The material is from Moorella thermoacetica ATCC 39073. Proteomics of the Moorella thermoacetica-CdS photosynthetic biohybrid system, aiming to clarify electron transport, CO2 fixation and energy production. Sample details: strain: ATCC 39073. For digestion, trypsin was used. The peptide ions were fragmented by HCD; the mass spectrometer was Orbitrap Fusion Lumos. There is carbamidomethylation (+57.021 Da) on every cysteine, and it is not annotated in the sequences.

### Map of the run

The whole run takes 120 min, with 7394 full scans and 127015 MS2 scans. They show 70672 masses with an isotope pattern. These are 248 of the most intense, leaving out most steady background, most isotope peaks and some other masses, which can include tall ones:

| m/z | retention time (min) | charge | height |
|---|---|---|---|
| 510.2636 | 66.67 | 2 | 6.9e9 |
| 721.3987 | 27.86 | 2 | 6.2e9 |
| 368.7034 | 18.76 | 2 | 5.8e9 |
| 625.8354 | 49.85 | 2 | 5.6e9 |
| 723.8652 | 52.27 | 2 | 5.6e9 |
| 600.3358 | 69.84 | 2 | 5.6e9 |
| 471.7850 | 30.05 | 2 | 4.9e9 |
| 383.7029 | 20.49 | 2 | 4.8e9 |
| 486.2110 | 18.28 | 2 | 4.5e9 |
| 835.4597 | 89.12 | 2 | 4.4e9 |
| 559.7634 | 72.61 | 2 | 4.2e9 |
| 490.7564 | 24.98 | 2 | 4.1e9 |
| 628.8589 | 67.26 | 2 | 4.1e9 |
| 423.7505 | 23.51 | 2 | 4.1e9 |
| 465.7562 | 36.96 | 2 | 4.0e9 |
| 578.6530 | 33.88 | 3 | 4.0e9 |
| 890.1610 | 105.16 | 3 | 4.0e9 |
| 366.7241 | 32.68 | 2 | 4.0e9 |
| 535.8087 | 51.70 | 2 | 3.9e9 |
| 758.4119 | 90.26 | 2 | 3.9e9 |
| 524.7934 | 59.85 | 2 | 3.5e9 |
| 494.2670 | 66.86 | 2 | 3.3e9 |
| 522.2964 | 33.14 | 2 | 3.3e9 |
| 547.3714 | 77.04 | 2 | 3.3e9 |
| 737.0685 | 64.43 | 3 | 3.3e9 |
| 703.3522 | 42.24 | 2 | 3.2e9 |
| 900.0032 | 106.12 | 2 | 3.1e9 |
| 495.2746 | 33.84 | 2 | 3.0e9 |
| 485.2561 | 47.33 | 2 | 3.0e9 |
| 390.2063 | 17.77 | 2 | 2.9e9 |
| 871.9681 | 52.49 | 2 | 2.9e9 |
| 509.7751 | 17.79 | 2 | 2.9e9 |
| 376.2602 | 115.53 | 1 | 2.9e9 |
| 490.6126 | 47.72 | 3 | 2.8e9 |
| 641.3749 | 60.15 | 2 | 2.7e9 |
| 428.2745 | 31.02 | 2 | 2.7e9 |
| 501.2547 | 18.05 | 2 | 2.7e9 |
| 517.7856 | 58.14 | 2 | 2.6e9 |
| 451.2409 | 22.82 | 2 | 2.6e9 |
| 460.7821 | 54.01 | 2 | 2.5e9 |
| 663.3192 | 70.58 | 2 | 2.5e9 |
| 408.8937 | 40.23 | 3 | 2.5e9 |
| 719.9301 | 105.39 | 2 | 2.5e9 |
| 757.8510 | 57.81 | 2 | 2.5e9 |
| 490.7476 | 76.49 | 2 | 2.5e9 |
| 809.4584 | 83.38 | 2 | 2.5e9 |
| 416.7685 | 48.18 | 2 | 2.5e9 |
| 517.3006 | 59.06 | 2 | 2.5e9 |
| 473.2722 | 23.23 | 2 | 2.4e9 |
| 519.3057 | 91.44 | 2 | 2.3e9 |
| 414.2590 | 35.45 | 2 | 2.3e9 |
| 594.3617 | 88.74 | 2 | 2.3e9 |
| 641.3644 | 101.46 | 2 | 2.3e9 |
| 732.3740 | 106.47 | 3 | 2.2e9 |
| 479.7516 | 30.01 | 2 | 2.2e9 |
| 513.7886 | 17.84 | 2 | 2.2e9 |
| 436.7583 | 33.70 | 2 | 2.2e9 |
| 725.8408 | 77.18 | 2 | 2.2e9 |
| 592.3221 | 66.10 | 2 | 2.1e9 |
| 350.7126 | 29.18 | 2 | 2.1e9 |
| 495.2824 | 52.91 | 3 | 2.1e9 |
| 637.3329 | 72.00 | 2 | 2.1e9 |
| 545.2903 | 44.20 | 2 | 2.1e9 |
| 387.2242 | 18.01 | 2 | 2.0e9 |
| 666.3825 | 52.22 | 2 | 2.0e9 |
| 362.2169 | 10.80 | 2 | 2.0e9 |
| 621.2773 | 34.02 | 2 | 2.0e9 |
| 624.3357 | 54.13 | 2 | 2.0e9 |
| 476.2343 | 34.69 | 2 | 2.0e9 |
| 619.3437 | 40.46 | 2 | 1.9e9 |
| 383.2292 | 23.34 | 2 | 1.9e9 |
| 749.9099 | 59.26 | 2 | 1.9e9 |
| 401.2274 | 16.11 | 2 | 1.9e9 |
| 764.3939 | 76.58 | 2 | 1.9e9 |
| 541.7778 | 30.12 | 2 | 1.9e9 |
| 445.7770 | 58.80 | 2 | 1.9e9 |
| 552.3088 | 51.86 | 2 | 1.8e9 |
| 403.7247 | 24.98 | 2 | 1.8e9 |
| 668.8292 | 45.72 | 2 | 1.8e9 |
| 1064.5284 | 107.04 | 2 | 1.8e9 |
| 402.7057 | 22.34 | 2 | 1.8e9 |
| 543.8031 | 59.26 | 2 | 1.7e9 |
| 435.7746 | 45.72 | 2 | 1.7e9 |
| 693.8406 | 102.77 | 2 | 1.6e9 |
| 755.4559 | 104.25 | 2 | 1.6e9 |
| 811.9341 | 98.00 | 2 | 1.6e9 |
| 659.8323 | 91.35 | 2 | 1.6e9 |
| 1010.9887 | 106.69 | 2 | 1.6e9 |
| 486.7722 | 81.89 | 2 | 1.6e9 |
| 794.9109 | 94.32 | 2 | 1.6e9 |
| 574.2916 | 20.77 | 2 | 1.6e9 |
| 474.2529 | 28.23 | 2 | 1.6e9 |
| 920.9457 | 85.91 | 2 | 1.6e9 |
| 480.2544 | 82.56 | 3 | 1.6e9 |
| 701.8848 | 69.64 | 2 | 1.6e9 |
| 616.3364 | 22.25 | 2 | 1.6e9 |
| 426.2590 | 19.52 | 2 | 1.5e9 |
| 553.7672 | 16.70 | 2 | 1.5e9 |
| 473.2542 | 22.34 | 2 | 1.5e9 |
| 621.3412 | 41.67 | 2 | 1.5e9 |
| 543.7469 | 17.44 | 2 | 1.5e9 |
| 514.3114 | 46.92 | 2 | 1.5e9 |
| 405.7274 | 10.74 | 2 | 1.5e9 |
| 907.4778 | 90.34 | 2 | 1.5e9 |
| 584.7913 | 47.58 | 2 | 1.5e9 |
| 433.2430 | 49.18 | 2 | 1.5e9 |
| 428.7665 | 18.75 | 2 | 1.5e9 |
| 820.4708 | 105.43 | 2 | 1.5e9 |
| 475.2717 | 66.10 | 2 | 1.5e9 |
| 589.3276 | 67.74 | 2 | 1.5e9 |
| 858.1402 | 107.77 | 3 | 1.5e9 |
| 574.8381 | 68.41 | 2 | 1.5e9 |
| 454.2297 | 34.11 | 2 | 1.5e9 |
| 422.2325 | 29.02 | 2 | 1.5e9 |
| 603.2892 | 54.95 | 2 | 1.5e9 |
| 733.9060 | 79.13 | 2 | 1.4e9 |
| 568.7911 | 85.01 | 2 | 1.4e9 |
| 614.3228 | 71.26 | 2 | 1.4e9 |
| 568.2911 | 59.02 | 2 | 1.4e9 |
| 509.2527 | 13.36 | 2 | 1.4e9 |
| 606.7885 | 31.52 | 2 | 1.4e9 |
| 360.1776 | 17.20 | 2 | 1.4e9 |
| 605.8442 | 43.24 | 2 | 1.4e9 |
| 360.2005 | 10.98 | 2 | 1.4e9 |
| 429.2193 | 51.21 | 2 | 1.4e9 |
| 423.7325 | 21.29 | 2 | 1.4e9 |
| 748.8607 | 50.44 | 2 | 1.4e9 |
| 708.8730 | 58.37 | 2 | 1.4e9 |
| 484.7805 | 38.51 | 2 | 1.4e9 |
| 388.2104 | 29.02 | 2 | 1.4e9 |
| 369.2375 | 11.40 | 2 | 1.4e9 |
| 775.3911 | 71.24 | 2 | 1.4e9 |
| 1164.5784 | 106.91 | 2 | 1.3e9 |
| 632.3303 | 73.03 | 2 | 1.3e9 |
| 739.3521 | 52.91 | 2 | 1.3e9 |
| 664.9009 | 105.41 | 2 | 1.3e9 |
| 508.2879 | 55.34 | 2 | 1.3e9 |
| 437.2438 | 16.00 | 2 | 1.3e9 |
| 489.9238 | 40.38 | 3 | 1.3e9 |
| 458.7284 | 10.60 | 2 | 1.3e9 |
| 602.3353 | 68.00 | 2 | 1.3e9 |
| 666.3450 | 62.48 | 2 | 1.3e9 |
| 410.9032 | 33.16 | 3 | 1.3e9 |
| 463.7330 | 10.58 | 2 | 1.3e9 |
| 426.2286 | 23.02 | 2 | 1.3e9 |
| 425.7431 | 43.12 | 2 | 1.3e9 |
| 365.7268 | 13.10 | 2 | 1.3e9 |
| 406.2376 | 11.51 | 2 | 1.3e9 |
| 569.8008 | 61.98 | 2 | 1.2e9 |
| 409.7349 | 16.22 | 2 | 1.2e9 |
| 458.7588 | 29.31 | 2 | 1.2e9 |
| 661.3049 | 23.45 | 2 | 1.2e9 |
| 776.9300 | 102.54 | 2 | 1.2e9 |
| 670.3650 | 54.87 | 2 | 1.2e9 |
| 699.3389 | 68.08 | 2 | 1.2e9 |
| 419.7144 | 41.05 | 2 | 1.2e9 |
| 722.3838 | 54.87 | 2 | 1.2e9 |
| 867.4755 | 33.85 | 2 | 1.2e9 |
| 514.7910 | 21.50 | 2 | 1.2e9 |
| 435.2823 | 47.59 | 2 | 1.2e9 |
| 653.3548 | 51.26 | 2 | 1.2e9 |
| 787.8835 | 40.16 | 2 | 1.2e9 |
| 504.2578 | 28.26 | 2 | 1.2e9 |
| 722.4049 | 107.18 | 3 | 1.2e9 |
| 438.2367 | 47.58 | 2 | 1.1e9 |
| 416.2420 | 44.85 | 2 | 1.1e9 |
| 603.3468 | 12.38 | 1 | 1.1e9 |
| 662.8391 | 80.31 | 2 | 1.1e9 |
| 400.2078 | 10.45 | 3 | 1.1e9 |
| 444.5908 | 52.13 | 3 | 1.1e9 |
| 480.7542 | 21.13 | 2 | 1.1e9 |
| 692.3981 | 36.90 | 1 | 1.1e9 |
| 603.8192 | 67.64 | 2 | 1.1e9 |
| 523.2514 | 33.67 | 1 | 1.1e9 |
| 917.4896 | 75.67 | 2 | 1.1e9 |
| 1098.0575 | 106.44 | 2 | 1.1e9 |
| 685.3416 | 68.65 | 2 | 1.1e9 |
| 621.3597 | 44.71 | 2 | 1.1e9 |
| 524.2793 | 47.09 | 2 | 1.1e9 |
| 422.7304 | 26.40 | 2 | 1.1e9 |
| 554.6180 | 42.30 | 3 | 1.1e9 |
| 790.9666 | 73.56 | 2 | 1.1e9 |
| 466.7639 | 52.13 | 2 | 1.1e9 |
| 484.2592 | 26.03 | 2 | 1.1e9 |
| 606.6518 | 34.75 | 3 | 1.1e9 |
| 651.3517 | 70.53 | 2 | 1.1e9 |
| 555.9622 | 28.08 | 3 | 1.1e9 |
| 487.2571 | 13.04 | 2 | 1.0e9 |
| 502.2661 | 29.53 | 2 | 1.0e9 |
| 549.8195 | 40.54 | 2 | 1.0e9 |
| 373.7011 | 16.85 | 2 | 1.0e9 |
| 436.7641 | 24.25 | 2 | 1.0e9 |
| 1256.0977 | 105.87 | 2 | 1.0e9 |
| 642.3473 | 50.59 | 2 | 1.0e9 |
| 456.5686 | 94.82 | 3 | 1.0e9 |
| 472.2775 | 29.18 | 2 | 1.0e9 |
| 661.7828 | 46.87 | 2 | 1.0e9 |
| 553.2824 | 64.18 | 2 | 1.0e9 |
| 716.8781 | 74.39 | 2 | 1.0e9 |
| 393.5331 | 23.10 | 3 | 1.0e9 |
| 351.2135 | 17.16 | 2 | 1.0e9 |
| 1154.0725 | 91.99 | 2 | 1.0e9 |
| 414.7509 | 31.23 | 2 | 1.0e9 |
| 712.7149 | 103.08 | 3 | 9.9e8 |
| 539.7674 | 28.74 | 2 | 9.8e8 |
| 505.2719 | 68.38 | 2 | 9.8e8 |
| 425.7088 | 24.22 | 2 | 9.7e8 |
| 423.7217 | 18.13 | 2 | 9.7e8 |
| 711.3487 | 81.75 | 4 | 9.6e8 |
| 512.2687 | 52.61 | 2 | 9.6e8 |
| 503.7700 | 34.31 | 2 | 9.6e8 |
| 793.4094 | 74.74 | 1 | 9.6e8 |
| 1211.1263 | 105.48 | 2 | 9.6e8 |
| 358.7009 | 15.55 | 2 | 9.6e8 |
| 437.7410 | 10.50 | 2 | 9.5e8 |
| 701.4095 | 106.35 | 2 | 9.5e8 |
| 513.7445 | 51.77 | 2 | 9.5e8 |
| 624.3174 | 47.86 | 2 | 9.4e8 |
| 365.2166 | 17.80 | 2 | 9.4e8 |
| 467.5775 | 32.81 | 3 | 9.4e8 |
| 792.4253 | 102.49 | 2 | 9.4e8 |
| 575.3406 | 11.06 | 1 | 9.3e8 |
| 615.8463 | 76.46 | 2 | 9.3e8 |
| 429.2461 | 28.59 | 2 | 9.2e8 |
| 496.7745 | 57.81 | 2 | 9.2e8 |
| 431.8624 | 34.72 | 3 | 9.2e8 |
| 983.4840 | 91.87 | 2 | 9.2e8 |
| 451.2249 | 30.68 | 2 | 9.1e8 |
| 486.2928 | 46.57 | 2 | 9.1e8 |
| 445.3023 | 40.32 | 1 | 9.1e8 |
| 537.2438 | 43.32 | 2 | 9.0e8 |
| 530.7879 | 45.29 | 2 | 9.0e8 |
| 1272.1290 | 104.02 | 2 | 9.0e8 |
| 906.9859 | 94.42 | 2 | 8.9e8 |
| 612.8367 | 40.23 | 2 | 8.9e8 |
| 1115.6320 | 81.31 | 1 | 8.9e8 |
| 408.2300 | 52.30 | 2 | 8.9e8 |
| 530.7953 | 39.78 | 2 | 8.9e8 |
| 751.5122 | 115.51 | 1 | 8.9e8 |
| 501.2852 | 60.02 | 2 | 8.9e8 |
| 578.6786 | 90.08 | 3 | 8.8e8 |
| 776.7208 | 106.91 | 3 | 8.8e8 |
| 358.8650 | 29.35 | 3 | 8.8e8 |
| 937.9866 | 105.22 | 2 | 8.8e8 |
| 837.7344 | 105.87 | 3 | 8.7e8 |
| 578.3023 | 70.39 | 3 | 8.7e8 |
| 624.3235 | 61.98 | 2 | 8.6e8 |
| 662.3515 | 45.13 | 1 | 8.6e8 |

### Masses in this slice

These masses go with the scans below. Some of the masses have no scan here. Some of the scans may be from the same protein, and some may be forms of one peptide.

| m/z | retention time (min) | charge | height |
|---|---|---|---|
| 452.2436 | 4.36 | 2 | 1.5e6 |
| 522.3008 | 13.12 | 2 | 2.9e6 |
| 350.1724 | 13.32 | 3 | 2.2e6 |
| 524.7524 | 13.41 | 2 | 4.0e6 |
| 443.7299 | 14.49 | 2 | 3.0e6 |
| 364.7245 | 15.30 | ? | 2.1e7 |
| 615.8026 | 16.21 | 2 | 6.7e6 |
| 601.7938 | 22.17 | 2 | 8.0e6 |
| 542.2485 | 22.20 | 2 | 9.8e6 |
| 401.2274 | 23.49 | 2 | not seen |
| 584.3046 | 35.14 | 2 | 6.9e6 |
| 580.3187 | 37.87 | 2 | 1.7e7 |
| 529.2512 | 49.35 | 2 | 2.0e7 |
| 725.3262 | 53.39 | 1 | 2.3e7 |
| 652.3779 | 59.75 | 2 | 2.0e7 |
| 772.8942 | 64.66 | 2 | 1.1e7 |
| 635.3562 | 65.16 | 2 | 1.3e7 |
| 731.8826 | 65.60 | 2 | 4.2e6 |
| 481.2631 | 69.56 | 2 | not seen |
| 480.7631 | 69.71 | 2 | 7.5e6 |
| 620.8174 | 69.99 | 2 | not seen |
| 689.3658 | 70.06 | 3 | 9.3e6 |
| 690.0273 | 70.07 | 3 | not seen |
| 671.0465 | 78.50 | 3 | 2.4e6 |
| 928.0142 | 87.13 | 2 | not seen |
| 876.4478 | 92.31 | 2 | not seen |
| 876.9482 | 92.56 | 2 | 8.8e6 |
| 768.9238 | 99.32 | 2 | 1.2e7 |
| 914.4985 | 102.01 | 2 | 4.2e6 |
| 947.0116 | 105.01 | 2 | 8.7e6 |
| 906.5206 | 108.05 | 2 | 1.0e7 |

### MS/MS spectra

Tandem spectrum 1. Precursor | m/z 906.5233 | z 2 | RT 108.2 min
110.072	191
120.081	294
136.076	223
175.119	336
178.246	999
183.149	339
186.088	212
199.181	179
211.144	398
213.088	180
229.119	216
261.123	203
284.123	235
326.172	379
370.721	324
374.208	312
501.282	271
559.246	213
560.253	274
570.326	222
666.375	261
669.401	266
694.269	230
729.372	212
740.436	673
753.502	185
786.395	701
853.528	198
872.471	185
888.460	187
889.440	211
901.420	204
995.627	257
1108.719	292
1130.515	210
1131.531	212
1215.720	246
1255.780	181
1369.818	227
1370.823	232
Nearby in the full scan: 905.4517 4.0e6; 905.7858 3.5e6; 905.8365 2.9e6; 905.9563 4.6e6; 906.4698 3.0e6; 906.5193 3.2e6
Peak assignments: y1 +R 175.119; y7 753.502; y9 +EL 995.627; y10 +L 1108.719; y11 +F 1255.780; y12 +N 1369.818; b2 +NA 186.088; immonium F 120.081; y12+i 1370.823
First choice: NAGSLNFLELALAILPR, fairly confident
Source protein: CRISPR-associated helicase, Cas3 family (Moth_1729, Q2RHQ9)

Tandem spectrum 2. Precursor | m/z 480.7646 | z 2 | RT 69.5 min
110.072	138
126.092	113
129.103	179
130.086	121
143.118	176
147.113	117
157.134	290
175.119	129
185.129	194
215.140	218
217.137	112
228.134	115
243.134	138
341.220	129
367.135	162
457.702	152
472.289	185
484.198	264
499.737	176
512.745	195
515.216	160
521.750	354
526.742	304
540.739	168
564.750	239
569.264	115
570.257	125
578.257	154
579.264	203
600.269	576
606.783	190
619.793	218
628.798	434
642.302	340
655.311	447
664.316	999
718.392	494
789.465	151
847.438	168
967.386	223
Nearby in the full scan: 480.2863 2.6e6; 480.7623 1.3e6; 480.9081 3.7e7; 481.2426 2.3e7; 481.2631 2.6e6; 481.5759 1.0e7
Peak assignments: y1 +R 175.119; y6 718.392; y7 +E 847.438; b2 +LE 243.134; a2 215.140
First choice: LEALDLMR, fairly confident
Source protein: endopeptidase La (Moth_0133, Q2RM67)

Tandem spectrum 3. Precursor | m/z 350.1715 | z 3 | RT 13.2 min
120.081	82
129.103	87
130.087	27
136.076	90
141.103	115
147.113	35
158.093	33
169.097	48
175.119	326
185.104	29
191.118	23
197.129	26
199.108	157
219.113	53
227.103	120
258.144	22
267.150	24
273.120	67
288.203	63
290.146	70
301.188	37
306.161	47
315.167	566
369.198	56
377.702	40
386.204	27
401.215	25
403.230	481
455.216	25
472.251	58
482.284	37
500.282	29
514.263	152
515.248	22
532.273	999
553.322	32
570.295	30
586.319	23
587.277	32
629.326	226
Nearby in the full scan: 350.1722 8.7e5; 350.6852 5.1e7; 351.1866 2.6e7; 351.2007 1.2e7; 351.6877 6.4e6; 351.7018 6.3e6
Peak assignments: y1 +R 175.119; y2 +D 290.146; y6^2 377.702; y1-17 158.093; y2-17 273.120; immonium Y 136.076
First choice: YMPNRPDR, tentative
Source protein: CRISPR-associated helicase, Cas3 family (Moth_1729, Q2RHQ9), if the peptide is right

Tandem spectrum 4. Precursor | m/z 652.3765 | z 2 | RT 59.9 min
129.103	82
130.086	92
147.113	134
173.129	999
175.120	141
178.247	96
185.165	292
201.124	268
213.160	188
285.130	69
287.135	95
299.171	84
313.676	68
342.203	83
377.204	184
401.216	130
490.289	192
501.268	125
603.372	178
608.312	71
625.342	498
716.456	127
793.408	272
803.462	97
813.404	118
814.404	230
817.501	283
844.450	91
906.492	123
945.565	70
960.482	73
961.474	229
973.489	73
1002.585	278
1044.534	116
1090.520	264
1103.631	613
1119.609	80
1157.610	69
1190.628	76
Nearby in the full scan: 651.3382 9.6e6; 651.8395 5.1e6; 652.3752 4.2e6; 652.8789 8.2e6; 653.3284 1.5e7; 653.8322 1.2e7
Peak assignments: y1 +K 147.113; y3 +TE 377.204; y4 +L 490.289; y5 +L 603.372; y6 +L 716.456; y7 +T 817.501; y8 +Q 945.565; y9 +G 1002.585; y10 +T 1103.631; b2 +SI 201.124; y1-18 129.103; y1-17 130.086; a2 173.129; TGQ internal 287.135
First choice: SITGQTLLLTEK, confident
Source protein: CRISPR-associated helicase, Cas3 family (Moth_1729, Q2RHQ9)

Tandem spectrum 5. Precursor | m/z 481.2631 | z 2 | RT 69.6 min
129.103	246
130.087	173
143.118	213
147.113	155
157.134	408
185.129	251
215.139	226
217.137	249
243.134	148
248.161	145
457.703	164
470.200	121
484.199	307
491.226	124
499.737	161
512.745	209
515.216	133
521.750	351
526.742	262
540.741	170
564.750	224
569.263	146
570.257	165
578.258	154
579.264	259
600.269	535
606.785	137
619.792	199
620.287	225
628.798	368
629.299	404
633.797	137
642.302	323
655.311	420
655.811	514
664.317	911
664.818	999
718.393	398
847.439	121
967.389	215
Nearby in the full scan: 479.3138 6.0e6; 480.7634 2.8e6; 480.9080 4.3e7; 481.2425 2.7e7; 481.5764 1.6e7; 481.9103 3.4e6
Peak assignments: y6 718.393; y7 +E 847.439; b2 +LE 243.134; a2 215.139
First choice: LEALDLMR with an M+1 precursor, doubtful
Source protein: endopeptidase La (Moth_0133, Q2RM67), if the peptide is right

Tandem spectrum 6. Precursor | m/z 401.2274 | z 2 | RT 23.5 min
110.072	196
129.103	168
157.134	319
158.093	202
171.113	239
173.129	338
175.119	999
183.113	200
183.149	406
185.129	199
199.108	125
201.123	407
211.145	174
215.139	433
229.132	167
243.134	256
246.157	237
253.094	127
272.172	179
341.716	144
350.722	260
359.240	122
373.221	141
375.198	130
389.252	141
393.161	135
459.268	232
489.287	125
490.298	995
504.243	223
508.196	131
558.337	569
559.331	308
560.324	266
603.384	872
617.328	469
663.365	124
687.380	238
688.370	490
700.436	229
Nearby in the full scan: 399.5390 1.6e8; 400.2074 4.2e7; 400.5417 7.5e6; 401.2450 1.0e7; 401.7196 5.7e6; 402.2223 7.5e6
Peak assignments: y1 +R 175.119; y2 +A 246.157; y3 +E 375.198; y4 +E 504.243; y5 +L 617.328; y6 +A 688.370; b2 +LA 185.129; y1-17 158.093; y2-17 229.132; a2 157.134
First choice: LALEEAR, leaning; else LAIEEAR, doubtful
Source protein: endopeptidase La (Moth_0133, Q2RM67)

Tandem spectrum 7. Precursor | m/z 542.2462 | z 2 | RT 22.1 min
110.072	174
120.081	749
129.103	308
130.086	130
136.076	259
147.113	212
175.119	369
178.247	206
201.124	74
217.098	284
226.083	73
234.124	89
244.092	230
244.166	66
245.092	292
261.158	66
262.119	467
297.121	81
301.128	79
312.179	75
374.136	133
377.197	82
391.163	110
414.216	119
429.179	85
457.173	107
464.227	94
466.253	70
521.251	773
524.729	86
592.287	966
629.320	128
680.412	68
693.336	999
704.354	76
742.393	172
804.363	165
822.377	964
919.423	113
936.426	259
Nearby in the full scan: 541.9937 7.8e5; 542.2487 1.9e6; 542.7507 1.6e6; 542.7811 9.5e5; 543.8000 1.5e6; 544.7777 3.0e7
Peak assignments: y1 +R 175.119; y3 +MA 377.197; y4 +S 464.227; y5 +G 521.251; y6 +A 592.287; y7 +T 693.336; y8 +E 822.377; y9 +N 936.426; b2 +FN 262.119; b3 +E 391.163; y8-18 804.363; b2-17 245.092; b3-17 374.136; a2 234.124; NE-18 internal 226.083; NE internal 244.092; immonium F 120.081
First choice: FNETAGSMAR, confident
Source protein: endopeptidase La (Moth_0133, Q2RM67)

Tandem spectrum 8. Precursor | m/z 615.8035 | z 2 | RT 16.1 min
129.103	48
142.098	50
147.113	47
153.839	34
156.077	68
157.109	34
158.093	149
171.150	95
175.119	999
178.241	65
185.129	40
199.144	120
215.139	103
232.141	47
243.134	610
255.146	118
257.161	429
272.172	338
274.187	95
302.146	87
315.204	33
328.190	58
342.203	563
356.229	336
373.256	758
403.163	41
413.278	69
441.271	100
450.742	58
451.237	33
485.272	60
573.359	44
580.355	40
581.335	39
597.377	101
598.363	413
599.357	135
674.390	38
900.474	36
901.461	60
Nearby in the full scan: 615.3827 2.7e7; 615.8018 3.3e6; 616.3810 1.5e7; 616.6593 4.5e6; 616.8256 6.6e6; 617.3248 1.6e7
Peak assignments: y1 +K 147.113; y6 674.390; y8 +PE 900.474; y8^2 450.742; y1-18 129.103
First choice: EGSGPENAQTLK, fairly confident
Source protein: endopeptidase La (Moth_0133, Q2RM67)

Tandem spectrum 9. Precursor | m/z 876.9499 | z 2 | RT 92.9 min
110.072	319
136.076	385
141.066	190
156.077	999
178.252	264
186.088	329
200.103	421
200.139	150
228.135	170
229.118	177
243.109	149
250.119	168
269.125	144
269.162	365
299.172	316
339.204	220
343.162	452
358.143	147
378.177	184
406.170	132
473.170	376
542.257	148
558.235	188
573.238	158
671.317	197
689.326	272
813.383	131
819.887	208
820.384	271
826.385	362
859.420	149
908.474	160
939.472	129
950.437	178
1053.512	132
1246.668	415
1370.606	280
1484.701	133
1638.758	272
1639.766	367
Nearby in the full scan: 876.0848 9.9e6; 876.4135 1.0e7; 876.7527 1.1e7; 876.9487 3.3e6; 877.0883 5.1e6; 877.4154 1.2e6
Peak assignments: y7 908.474; y10 +PLQ 1246.668; b2 +ID 229.118; b3 +N 343.162; immonium Y 136.076
First choice: IDNYPLQLEDYIQK with an M+1 precursor, leaning
Source protein: CRISPR-associated helicase, Cas3 family (Moth_1729, Q2RHQ9), if the peptide is right

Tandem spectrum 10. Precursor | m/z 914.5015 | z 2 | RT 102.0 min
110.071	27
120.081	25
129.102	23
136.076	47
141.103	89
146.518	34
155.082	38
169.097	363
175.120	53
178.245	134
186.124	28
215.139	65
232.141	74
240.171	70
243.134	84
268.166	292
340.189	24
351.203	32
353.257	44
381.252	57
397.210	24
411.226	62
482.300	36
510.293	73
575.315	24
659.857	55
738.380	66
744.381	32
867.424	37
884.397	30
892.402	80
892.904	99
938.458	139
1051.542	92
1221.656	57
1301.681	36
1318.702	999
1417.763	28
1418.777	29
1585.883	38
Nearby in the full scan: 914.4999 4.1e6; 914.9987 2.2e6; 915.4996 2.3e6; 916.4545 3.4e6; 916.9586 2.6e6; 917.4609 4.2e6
Peak assignments: y1 +R 175.120; y2 +G 232.141; y5 +TIE 575.315; y6 +Y 738.380; y7 +E 867.424; y8 +A 938.458; y9 +I 1051.542; y11 +GL 1221.656; y12 +P 1318.702; y12^2 659.857; y13 +V 1417.763; b2 +LE 243.134; b3 +P 340.189; b4 +A 411.226; b5 +V 510.293; y12-17 1301.681; a2 215.139; a5 482.300; PA-28 internal 141.103; PG internal 155.082; PA internal 169.097; PAV internal 268.166; PGLI internal 381.252; EPAV internal 397.210; immonium Y 136.076; y13+i 1418.777
First choice: LEPAVPGLIAEYTIEGR, confident
Source protein: endopeptidase La (Moth_0133, Q2RM67)

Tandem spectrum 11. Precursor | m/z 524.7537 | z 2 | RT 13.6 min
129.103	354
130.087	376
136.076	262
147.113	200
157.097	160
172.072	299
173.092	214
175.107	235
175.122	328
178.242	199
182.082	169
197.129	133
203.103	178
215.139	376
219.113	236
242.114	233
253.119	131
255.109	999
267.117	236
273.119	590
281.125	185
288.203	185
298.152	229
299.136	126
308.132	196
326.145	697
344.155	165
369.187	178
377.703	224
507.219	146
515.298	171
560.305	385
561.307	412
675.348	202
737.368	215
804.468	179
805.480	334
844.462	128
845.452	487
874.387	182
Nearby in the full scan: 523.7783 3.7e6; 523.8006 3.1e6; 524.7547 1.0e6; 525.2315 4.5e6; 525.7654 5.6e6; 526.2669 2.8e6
Peak assignments: none made
First choice: unknown

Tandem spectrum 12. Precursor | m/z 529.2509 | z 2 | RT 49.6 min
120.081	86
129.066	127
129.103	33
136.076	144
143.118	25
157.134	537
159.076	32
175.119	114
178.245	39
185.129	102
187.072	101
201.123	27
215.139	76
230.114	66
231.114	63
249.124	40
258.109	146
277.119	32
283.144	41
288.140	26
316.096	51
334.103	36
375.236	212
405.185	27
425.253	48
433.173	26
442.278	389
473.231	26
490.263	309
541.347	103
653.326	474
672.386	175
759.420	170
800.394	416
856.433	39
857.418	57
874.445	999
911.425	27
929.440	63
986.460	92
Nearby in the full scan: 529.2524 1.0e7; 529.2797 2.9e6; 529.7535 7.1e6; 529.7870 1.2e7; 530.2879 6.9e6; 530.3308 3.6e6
Peak assignments: y1 +R 175.119; y3 +SI 375.236; y4 +D 490.263; y5 +Y 653.326; y6 +F 800.394; y7 +E 929.440; y8 +G 986.460; b2 +AG 129.066; b3 +E 258.109; y7-18 911.425; a3 230.114; GE-28 internal 159.076; GE internal 187.072; SI internal 201.123; EF-28 internal 249.124; EF internal 277.119; immonium F 120.081; immonium Y 136.076
First choice: AGEFYDSIR, confident
Source protein: CRISPR-associated helicase, Cas3 family (Moth_1729, Q2RHQ9)
Likely co-fragmented peptide: AIDSMVPIGR (2+), giving b2 185.129; y4 442.278; y5 541.347; y6 672.386; y7 759.420; y8 874.445

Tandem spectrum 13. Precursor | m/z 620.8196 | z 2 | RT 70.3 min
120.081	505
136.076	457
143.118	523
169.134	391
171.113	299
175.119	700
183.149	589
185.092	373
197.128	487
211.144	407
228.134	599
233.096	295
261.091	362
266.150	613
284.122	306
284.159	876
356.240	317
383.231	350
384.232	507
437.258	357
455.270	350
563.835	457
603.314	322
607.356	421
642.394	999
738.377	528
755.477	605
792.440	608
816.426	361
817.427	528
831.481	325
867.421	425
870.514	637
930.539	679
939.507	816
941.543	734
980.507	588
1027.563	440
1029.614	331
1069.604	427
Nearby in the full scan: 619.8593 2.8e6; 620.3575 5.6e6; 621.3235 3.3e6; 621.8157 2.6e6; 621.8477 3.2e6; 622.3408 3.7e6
Peak assignments: y1 +R 175.119; y3 +VY 437.258; y5 +AV 607.356; y7 +NA 792.440; y8 +F 939.507; b3-18 284.122; immonium F 120.081; immonium Y 136.076
First choice: DSVFNAAVVYR, fairly confident
Source protein: endopeptidase La (Moth_0133, Q2RM67)
Likely co-fragmented peptide: GLGAADLGLVTPR (2+), giving b2 171.113; b3 228.134; y6 642.394; y7 755.477; y9 941.543; y11 1069.604

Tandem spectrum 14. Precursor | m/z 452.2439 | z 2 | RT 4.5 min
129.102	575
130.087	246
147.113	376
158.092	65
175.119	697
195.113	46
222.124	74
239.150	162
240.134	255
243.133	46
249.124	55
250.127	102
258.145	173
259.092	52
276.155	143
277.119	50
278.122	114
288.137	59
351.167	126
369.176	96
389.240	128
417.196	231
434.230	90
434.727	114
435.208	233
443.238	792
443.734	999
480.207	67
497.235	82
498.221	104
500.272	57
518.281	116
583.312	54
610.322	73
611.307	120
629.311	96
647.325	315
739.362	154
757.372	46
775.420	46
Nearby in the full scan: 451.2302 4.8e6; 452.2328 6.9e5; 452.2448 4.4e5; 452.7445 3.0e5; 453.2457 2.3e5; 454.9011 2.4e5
Peak assignments: y1 +K 147.113; y2 +E 276.155; y3 +L 389.240; y4 +E 518.281; y5 +E 647.325; y6 +K 775.420; b6 757.372; y1-18 129.102; y1-17 130.087; y2-18 258.145; y4-18 500.272; y5-18 629.311; b2-18 239.150; b2-17 240.134; b3-17 369.176; b4-18 497.235; b4-17 498.221; b4-18^2 249.124; b5-18 610.322; b5-17 611.307; b6-18 739.362; parent-18^2 443.238; parent-17^2 443.734; EL internal 243.133; EE internal 259.092
First choice: QKEELEK, confident
Source protein: CRISPR-associated helicase, Cas3 family (Moth_1729, Q2RHQ9)

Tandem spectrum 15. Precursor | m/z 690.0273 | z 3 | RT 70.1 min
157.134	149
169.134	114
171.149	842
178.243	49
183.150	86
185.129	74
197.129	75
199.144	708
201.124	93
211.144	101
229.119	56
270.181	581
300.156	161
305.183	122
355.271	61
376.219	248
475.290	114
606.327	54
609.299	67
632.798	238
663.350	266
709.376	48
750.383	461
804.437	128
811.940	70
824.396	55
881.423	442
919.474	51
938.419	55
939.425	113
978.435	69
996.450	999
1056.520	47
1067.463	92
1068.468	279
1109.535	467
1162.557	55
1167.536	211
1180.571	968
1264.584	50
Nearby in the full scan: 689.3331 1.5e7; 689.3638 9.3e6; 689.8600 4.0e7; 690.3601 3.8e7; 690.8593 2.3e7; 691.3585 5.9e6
Peak assignments: y7 804.437; y8 +D 919.474; y9 +H 1056.520; y15^2 811.940; b2 +EV 229.119; a2 201.124
First choice: EVTNPLLGSVHDPIYQGAR with an M+2 precursor, tentative; else EVTN(+0.98)PLLGSVHDPIYQGAR with an M+1 precursor, doubtful
Source protein: endopeptidase La (Moth_0133, Q2RM67), if the peptide is right

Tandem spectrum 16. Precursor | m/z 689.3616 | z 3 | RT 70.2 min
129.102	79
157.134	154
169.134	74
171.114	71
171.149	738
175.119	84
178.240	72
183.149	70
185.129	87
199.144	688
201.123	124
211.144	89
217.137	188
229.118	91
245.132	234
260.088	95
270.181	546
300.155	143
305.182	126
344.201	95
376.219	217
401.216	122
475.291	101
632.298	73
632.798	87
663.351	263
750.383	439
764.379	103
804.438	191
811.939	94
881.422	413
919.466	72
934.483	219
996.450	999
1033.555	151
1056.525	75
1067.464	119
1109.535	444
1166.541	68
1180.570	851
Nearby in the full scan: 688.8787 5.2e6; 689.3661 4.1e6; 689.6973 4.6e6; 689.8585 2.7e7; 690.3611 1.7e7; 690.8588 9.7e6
Peak assignments: y1 +R 175.119; y7 804.438; y8 +D 919.466; y9 +H 1056.525; y15^2 811.939; b2 +EV 229.118; a2 201.123
First choice: EVTNPLLGSVHDPIYQGAR, fairly confident
Source protein: endopeptidase La (Moth_0133, Q2RM67)
Likely co-fragmented peptide: VVALDMSGMVAGTK (2+), giving b2 199.144; b3 270.181; y3 305.182; y4 376.219; y5 475.291; y7 663.351; y8 750.383; y9 881.422; y10 996.450; y11 1109.535; y12 1180.570

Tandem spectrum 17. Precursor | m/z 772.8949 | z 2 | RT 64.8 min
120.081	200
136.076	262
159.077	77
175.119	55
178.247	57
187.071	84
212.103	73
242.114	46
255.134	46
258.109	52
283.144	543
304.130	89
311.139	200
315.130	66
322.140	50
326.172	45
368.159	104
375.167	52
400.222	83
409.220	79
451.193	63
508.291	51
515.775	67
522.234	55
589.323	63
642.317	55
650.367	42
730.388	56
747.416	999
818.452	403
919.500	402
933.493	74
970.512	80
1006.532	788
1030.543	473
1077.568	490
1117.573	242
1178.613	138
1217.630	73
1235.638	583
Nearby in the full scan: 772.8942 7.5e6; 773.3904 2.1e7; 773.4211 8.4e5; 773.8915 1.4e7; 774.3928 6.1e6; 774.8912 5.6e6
Peak assignments: y5 589.323; y9 933.493; y10 +P 1030.543; y10^2 515.775; y11 +S 1117.573; b2 +GE 187.071; b3 +A 258.109; b4 +G 315.130; a2 159.077
First choice: GEAGLSPGSSLAEELK, fairly confident
Source protein: CRISPR-associated helicase, Cas3 family (Moth_1729, Q2RHQ9)
Likely co-fragmented peptide: FYGTASTAPAAVFSR (2+), giving y1 175.119; b2 311.139; b3 368.159; y3 409.220; y4 508.291; y6 650.367; y7 747.416; y8 818.452; y9 919.500; y10 1006.532; y11 1077.568; y12 1178.613; y13 1235.638

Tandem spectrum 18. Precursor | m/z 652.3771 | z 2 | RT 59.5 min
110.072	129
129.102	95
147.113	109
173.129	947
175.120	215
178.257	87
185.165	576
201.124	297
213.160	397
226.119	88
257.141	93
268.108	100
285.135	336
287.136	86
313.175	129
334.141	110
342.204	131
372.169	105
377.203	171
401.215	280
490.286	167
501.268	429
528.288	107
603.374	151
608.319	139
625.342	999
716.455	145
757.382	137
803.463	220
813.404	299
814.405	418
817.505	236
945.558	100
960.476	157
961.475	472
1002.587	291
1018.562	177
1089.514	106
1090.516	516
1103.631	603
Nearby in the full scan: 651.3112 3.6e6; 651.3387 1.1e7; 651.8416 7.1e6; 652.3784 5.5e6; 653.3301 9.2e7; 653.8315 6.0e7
The same precursor as scan 4 and at about the same time. Shared peaks include that scan's y3, y4, y5, y6, y7, y8, y9 and y10.
Peak assignments: y1 +K 147.113; y3 +TE 377.203; y4 +L 490.286; y5 +L 603.374; y6 +L 716.455; y7 +T 817.505; y8 +Q 945.558; y9 +G 1002.587; y10 +T 1103.631; b2 +SI 201.124; y1-18 129.102; a2 173.129; TGQ internal 287.136
First choice: SITGQTLLLTEK, confident
Source protein: CRISPR-associated helicase, Cas3 family (Moth_1729, Q2RHQ9)
Likely co-fragmented peptide: IVEFGMPPAGQR (2+), giving y1 175.120; b2 213.160; b3 342.204; y5 528.288; y6 625.342; y8 813.404; y9 960.476; y10 1089.514

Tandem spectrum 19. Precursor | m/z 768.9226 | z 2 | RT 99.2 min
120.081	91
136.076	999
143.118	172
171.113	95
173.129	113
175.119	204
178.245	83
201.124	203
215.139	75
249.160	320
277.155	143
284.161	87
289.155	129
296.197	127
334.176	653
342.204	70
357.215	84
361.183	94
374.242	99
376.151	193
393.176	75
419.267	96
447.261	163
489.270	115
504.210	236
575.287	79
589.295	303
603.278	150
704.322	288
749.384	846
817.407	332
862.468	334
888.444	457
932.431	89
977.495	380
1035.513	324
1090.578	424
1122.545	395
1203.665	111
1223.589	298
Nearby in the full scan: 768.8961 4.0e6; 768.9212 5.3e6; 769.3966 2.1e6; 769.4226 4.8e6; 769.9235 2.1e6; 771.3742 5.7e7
Peak assignments: y3 +QVK 374.242; y4 +D 489.270; y6 +PY 749.384; y7 +L 862.468; y8 +D 977.495; y9 +L 1090.578; y10 +I 1203.665; b2 +GI 171.113; b3 +Y 334.176; b4 +I 447.261; y3-17 357.215; a2 143.118; a4 419.267; IY-28 internal 249.160; IY internal 277.155; ILD internal 342.204; PYD internal 376.151; PYDQ internal 504.210; PYDQV internal 603.278; immonium Y 136.076
First choice: GIYILDLPYDQVK, confident
Source protein: CRISPR-associated helicase, Cas3 family (Moth_1729, Q2RHQ9)
Likely co-fragmented peptide: LSLTSFAIDVEADR (2+), giving y1 175.119; b2 201.124; y3 361.183; y5 589.295; y6 704.322; y7 817.407; y8 888.444; y9 1035.513; y10 1122.545; y11 1223.589

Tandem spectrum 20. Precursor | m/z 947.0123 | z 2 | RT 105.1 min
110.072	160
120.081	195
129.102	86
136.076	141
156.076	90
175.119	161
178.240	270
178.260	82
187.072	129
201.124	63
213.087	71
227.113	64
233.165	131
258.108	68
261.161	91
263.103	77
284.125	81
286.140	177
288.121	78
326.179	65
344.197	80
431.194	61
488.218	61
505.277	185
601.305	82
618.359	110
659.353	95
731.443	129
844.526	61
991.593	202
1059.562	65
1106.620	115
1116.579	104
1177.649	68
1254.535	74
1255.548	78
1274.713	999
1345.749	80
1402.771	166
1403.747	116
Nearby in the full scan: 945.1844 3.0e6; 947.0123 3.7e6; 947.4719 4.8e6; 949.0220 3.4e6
Peak assignments: y1 +R 175.119; y5 505.277; y6 +I 618.359; y7 +L 731.443; y8 +I 844.526; y9 +F 991.593; y10 +D 1106.620; y11 +A 1177.649; y12 +P 1274.713; y13 +A 1345.749; y14 +G 1402.771; b2 +LF 261.161; b3-18 344.197; b6-18 601.305; a2 233.165; EG internal 187.072; EGA internal 258.108; DF internal 263.103; PAD internal 284.125; TEG internal 288.121; PADF internal 431.194; immonium F 120.081
First choice: LFTEGAPADFILIGATTR, confident
Source protein: endopeptidase La (Moth_0133, Q2RM67)

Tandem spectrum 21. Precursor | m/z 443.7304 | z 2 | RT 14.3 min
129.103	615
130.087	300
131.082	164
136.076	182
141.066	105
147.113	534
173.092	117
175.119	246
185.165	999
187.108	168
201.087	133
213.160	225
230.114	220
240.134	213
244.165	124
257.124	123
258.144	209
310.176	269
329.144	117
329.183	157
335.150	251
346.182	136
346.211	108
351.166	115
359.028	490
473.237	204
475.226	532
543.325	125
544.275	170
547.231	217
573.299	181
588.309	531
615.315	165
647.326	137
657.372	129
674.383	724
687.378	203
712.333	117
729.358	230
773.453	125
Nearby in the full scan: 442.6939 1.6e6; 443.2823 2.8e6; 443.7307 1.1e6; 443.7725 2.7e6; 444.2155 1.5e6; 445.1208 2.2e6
Peak assignments: y1 +K 147.113; y5 647.326; b2 +(-17.03)-QK 240.134; y1-18 129.103; y1-17 130.087; y2-18 258.144; b3-18 351.166
First choice: (-17.03)-QKEELEK, fairly confident
Source protein: CRISPR-associated helicase, Cas3 family (Moth_1729, Q2RHQ9)
Likely co-fragmented peptide: EAVIENGR (2+), giving y1 175.119; b2 201.087; y3 346.182; y4 475.226; y5 588.309; y6 687.378

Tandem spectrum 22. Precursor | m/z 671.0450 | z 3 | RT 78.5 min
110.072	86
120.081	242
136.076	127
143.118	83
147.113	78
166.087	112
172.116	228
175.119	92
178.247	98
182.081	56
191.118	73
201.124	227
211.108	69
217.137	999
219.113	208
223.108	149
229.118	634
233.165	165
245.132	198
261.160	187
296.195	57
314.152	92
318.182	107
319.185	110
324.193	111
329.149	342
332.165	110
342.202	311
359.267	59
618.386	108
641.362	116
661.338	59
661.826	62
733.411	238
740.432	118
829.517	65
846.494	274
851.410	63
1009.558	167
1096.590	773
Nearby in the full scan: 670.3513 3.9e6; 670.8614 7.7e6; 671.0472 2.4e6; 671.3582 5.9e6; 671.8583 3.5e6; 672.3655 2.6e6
Peak assignments: y1 +K 147.113; y8 829.517; b5 641.362; b6 +V 740.432; y2-17 201.124; y14-18^2 733.411; b3-18^2 191.118
First choice: RLEEIVGQEQAVQSILAK, tentative
Source protein: endopeptidase La (Moth_0133, Q2RM67), if the peptide is right
Likely co-fragmented peptide: MISYLDTSALVK (2+), giving b2 245.132; b3 332.165; y3 359.267; y6 618.386; y8 846.494; y9 1009.558; y10 1096.590

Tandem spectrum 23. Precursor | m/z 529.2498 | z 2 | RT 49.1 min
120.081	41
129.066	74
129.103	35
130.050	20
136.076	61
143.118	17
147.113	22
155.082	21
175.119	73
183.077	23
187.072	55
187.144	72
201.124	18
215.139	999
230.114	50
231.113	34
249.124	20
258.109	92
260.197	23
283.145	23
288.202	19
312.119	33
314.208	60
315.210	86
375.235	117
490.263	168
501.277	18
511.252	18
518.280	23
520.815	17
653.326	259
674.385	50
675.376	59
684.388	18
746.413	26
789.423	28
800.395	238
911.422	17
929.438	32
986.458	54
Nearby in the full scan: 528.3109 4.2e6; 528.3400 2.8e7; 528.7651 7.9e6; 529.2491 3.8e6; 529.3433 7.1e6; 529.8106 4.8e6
The same precursor as scan 12 and at about the same time. The peaks in common include that scan's b3, y1, y3, y4, y5, y6, y7 and y8.
Peak assignments: y1 +R 175.119; y2 +I 288.202; y3 +S 375.235; y4 +D 490.263; y5 +Y 653.326; y6 +F 800.395; y7 +E 929.438; y8 +G 986.458; b2 +AG 129.066; b3 +E 258.109; y7-18 911.422; a3 230.114; GE internal 187.072; SI internal 201.124; immonium F 120.081; immonium Y 136.076
First choice: AGEFYDSIR, confident
Source protein: CRISPR-associated helicase, Cas3 family (Moth_1729, Q2RHQ9)

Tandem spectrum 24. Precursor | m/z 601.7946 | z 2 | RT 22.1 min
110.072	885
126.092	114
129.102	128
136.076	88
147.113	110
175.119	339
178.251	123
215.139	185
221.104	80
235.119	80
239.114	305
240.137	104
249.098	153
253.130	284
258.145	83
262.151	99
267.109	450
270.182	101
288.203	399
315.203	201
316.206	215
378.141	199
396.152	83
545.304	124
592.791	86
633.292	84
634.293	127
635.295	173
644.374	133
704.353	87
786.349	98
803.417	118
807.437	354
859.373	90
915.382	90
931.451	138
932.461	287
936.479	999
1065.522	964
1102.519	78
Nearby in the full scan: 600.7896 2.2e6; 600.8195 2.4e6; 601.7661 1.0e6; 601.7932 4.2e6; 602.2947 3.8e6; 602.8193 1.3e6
Peak assignments: y1 +R 175.119; y2 +I 288.203; y4 +QE 545.304; y5 +V 644.374; y6 +Y 807.437; y7 +E 936.479; y8 +E 1065.522; b2 +HE 267.109; b3 +E 396.152; b6 +YVQ 786.349; b7 +E 915.382; b2-18 249.098; b3-18 378.141; a2 239.114; parent-18^2 592.791; immonium H 110.072; immonium Y 136.076
First choice: HEEYVQEIR, confident
Source protein: endopeptidase La (Moth_0133, Q2RM67)

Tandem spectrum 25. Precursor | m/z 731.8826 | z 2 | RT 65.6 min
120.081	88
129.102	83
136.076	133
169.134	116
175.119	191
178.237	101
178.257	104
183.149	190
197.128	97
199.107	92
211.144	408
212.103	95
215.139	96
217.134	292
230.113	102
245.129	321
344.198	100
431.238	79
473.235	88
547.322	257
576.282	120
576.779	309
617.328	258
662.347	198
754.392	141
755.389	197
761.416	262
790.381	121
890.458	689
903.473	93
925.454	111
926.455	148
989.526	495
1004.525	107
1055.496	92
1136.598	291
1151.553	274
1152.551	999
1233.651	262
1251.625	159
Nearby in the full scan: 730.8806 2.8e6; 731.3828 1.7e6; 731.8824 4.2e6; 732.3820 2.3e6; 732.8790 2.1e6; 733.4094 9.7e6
Peak assignments: y1 +R 175.119; y5 547.322; y6 +D 662.347; y7 +V 761.416; y8 +E 890.458; y9 +V 989.526; y10 +F 1136.598; y11 +P 1233.651; y11^2 617.328; b3 +ASA 230.113; b3-18 212.103; PFV internal 344.198; immonium F 120.081
First choice: ASAPFVEVDGTTLR, confident
Source protein: endopeptidase La (Moth_0133, Q2RM67)

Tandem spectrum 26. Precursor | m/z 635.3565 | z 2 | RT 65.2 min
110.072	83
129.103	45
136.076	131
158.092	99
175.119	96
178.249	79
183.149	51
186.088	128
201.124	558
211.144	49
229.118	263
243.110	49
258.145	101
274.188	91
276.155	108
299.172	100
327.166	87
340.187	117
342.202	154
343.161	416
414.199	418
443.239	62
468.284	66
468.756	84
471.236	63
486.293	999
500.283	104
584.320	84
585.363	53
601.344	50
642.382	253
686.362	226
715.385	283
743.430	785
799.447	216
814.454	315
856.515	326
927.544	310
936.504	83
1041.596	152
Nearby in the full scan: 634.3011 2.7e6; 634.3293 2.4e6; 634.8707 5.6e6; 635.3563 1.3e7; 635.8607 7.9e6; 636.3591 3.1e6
Peak assignments: y2 +EK 276.155; y4 +PI 486.293; y5 +V 585.363; y6 +G 642.382; y7 +T 743.430; y8 +I 856.515; y9 +A 927.544; y10 +N 1041.596; b2 +DI 229.118; b3 +N 343.161; b4 +A 414.199; y1-18 129.103; y2-18 258.145; y4-18 468.284; a2 201.124; NA-28 internal 158.092; PI-28 internal 183.149; NA internal 186.088; PI internal 211.144; INA internal 299.172; PIE internal 340.187
First choice: DINAITGVPIEK, confident
Source protein: CRISPR-associated helicase, Cas3 family (Moth_1729, Q2RHQ9)
Likely co-fragmented peptide: LDILVNNAGIAR (2+), giving y1 175.119; b3 342.202; y6 601.344; y7 715.385; y8 814.454

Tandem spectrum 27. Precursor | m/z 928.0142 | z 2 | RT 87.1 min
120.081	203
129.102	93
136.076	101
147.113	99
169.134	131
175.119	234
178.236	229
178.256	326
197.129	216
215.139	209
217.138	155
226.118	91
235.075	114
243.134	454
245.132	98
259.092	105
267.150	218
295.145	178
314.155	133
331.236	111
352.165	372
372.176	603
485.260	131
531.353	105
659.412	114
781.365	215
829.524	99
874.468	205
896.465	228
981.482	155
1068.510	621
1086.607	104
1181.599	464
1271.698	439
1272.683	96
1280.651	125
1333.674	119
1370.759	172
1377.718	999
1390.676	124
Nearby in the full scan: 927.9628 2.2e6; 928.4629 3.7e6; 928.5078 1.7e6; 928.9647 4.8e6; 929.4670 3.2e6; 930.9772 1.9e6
Peak assignments: y1 +K 147.113; y3 +LA 331.236; y5 +SI 531.353; y6 +Q 659.412; y8 +AV 829.524; y10 +EQ 1086.607; y12 +GQ 1271.698; y13 +V 1370.759; b2 +LE 243.134; b3 +E 372.176; b4 +I 485.260; y1-18 129.102; a2 215.139
First choice: LEEIVGQEQAVQSILAK, confident
Source protein: endopeptidase La (Moth_0133, Q2RM67)

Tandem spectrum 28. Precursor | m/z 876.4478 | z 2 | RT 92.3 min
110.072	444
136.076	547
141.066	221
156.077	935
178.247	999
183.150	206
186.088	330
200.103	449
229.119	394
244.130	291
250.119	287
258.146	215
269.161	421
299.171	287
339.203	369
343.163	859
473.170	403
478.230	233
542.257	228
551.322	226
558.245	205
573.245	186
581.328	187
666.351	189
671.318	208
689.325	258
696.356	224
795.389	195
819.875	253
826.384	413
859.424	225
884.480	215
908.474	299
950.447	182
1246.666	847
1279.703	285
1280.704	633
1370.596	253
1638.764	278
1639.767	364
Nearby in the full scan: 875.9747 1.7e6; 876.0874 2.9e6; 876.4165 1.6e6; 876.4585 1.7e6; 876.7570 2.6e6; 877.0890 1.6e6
Peak assignments: y4 551.322; y5 +D 666.351; y6 +E 795.389; y7 +L 908.474; y10 +PLQ 1246.666; b2 +ID 229.119; b3 +N 343.163; y2-17 258.146; PLQ internal 339.203; PLQLE internal 581.328; PLQLED internal 696.356; immonium Y 136.076
First choice: IDNYPLQLEDYIQK, confident
Source protein: CRISPR-associated helicase, Cas3 family (Moth_1729, Q2RHQ9)

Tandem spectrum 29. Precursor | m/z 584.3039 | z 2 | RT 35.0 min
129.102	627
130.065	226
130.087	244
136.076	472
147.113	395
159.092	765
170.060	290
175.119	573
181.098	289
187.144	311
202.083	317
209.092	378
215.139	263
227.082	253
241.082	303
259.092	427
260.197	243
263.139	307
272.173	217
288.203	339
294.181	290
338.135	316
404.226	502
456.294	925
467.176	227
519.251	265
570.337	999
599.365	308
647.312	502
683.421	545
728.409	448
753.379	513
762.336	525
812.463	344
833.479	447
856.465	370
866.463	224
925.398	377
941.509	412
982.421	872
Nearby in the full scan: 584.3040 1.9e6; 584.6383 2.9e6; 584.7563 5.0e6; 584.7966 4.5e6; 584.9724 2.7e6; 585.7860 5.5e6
Peak assignments: y1 +R 175.119; y2 +L 288.203; y4 +PA 456.294; y5 +N 570.337; y6 +I 683.421; y7 +E 812.463; y8 +E 941.509; b2-18 209.092; b3-18 338.135; b4-18 467.176
First choice: EPEEINPALR, confident
Source protein: endopeptidase La (Moth_0133, Q2RM67)

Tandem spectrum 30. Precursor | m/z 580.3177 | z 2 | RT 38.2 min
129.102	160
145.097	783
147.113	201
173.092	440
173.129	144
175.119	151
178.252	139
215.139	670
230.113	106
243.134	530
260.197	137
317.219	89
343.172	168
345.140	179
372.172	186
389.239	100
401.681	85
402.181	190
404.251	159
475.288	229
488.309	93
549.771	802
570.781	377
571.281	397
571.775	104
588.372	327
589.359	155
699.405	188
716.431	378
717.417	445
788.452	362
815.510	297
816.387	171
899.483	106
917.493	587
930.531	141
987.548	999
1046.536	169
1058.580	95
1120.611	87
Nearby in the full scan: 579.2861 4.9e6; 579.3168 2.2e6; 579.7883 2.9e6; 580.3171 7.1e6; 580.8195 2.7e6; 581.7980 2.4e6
Peak assignments: y1 +K 147.113; y2 +L 260.197; y3 +G 317.219; y4 +S 404.251; y5 +A 475.288; y6 +L 588.372; y7 +Q 716.431; y9 +DV 930.531; y10 +G 987.548; y11 +A 1058.580; b2 +TA 173.092; b3 +G 230.113; b4 +D 345.140; y1-18 129.102; y7-17 699.405; a2 145.097
First choice: TAGDVQLASGLK, confident
Source protein: CRISPR-associated helicase, Cas3 family (Moth_1729, Q2RHQ9)

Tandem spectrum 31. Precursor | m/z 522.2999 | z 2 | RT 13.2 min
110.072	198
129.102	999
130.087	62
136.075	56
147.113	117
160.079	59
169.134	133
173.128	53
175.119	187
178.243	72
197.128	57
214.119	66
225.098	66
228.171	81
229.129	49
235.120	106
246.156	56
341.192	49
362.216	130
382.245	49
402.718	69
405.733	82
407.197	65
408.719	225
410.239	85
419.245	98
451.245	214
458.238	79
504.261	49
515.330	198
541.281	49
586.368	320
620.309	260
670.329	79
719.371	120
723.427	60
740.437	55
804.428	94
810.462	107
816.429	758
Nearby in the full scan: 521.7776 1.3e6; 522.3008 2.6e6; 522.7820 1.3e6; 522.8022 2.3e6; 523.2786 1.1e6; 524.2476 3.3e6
Peak assignments: y1 +K 147.113; y3 +ME 407.197; y6 +GGV 620.309; y7 +V 719.371; y8 +P 816.429; y8^2 408.719; b2 +VK 228.171; y1-18 129.102; y1-17 130.087; VGG internal 214.119; KPVG internal 382.245; PVGGV internal 410.239; PVGGVM internal 541.281
First choice: VKPVGGVMEK, confident
Source protein: endopeptidase La (Moth_0133, Q2RM67)

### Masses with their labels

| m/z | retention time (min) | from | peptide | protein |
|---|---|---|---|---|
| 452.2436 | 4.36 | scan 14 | QKEELEK | CRISPR-associated helicase, Cas3 family (Q2RHQ9) |
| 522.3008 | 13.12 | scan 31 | VKPVGGVMEK | endopeptidase La (Q2RM67) |
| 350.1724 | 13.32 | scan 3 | YMPNRPDR (only a guess) | CRISPR-associated helicase, Cas3 family (Q2RHQ9), if the peptide is right |
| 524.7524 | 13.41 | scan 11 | unassigned | - |
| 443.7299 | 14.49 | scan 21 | (-17.03)-QKEELEK | CRISPR-associated helicase, Cas3 family (Q2RHQ9) |
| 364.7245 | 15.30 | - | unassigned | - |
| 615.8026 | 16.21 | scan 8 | EGSGPENAQTLK | endopeptidase La (Q2RM67) |
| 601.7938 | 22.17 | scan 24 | HEEYVQEIR | endopeptidase La (Q2RM67) |
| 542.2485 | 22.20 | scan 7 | FNETAGSMAR | endopeptidase La (Q2RM67) |
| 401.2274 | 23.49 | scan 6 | LALEEAR (I or L uncertain) | endopeptidase La (Q2RM67) |
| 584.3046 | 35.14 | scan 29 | EPEEINPALR | endopeptidase La (Q2RM67) |
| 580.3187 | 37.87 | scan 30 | TAGDVQLASGLK | CRISPR-associated helicase, Cas3 family (Q2RHQ9) |
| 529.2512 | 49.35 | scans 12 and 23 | AGEFYDSIR | CRISPR-associated helicase, Cas3 family (Q2RHQ9) |
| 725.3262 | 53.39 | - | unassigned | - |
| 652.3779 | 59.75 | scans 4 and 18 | SITGQTLLLTEK | CRISPR-associated helicase, Cas3 family (Q2RHQ9) |
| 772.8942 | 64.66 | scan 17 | GEAGLSPGSSLAEELK | CRISPR-associated helicase, Cas3 family (Q2RHQ9) |
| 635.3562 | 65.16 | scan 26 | DINAITGVPIEK | CRISPR-associated helicase, Cas3 family (Q2RHQ9) |
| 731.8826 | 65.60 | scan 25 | ASAPFVEVDGTTLR | endopeptidase La (Q2RM67) |
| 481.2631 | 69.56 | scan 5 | LEALDLMR with an M+1 precursor (only a guess) | endopeptidase La (Q2RM67), if the peptide is right |
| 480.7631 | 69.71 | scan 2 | LEALDLMR | endopeptidase La (Q2RM67) |
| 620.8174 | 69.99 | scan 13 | DSVFNAAVVYR | endopeptidase La (Q2RM67) |
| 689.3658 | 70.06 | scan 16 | EVTNPLLGSVHDPIYQGAR | endopeptidase La (Q2RM67) |
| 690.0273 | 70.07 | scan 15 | EVTNPLLGSVHDPIYQGAR with an M+2 precursor (uncertain) | endopeptidase La (Q2RM67), if the peptide is right |
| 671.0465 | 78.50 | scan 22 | RLEEIVGQEQAVQSILAK (uncertain) | endopeptidase La (Q2RM67), if the peptide is right |
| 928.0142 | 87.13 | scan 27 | LEEIVGQEQAVQSILAK | endopeptidase La (Q2RM67) |
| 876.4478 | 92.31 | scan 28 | IDNYPLQLEDYIQK | CRISPR-associated helicase, Cas3 family (Q2RHQ9) |
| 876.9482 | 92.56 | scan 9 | IDNYPLQLEDYIQK with an M+1 precursor (uncertain) | CRISPR-associated helicase, Cas3 family (Q2RHQ9), if the peptide is right |
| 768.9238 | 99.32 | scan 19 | GIYILDLPYDQVK | CRISPR-associated helicase, Cas3 family (Q2RHQ9) |
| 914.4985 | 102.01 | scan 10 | LEPAVPGLIAEYTIEGR | endopeptidase La (Q2RM67) |
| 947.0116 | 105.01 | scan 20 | LFTEGAPADFILIGATTR | endopeptidase La (Q2RM67) |
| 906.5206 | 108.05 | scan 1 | NAGSLNFLELALAILPR | CRISPR-associated helicase, Cas3 family (Q2RHQ9) |

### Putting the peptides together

- Scans 1, 4, 12, 14, 17, 18, 19, 21, 23, 26, 28 and 30: 9 peptides of CRISPR-associated helicase, Cas3 family (Moth_1729, Q2RHQ9). These scans cover residues 560-566, 661-672, 693-708, 738-749, 768-781, 807-827, 834-850 and 897-909 of its 917 residues. Scans 3 and 9 may belong here too.
- Scans 2, 6, 7, 8, 10, 13, 16, 20, 24, 25, 27, 29 and 31: 13 peptides of endopeptidase La (Moth_0133, Q2RM67). These scans cover residues 54-61, 127-135, 141-152, 178-194, 219-225, 234-247, 252-270, 340-367, 398-414, 505-525 and 585-594 of its 655 residues. Scans 5, 15 and 22 may belong here too.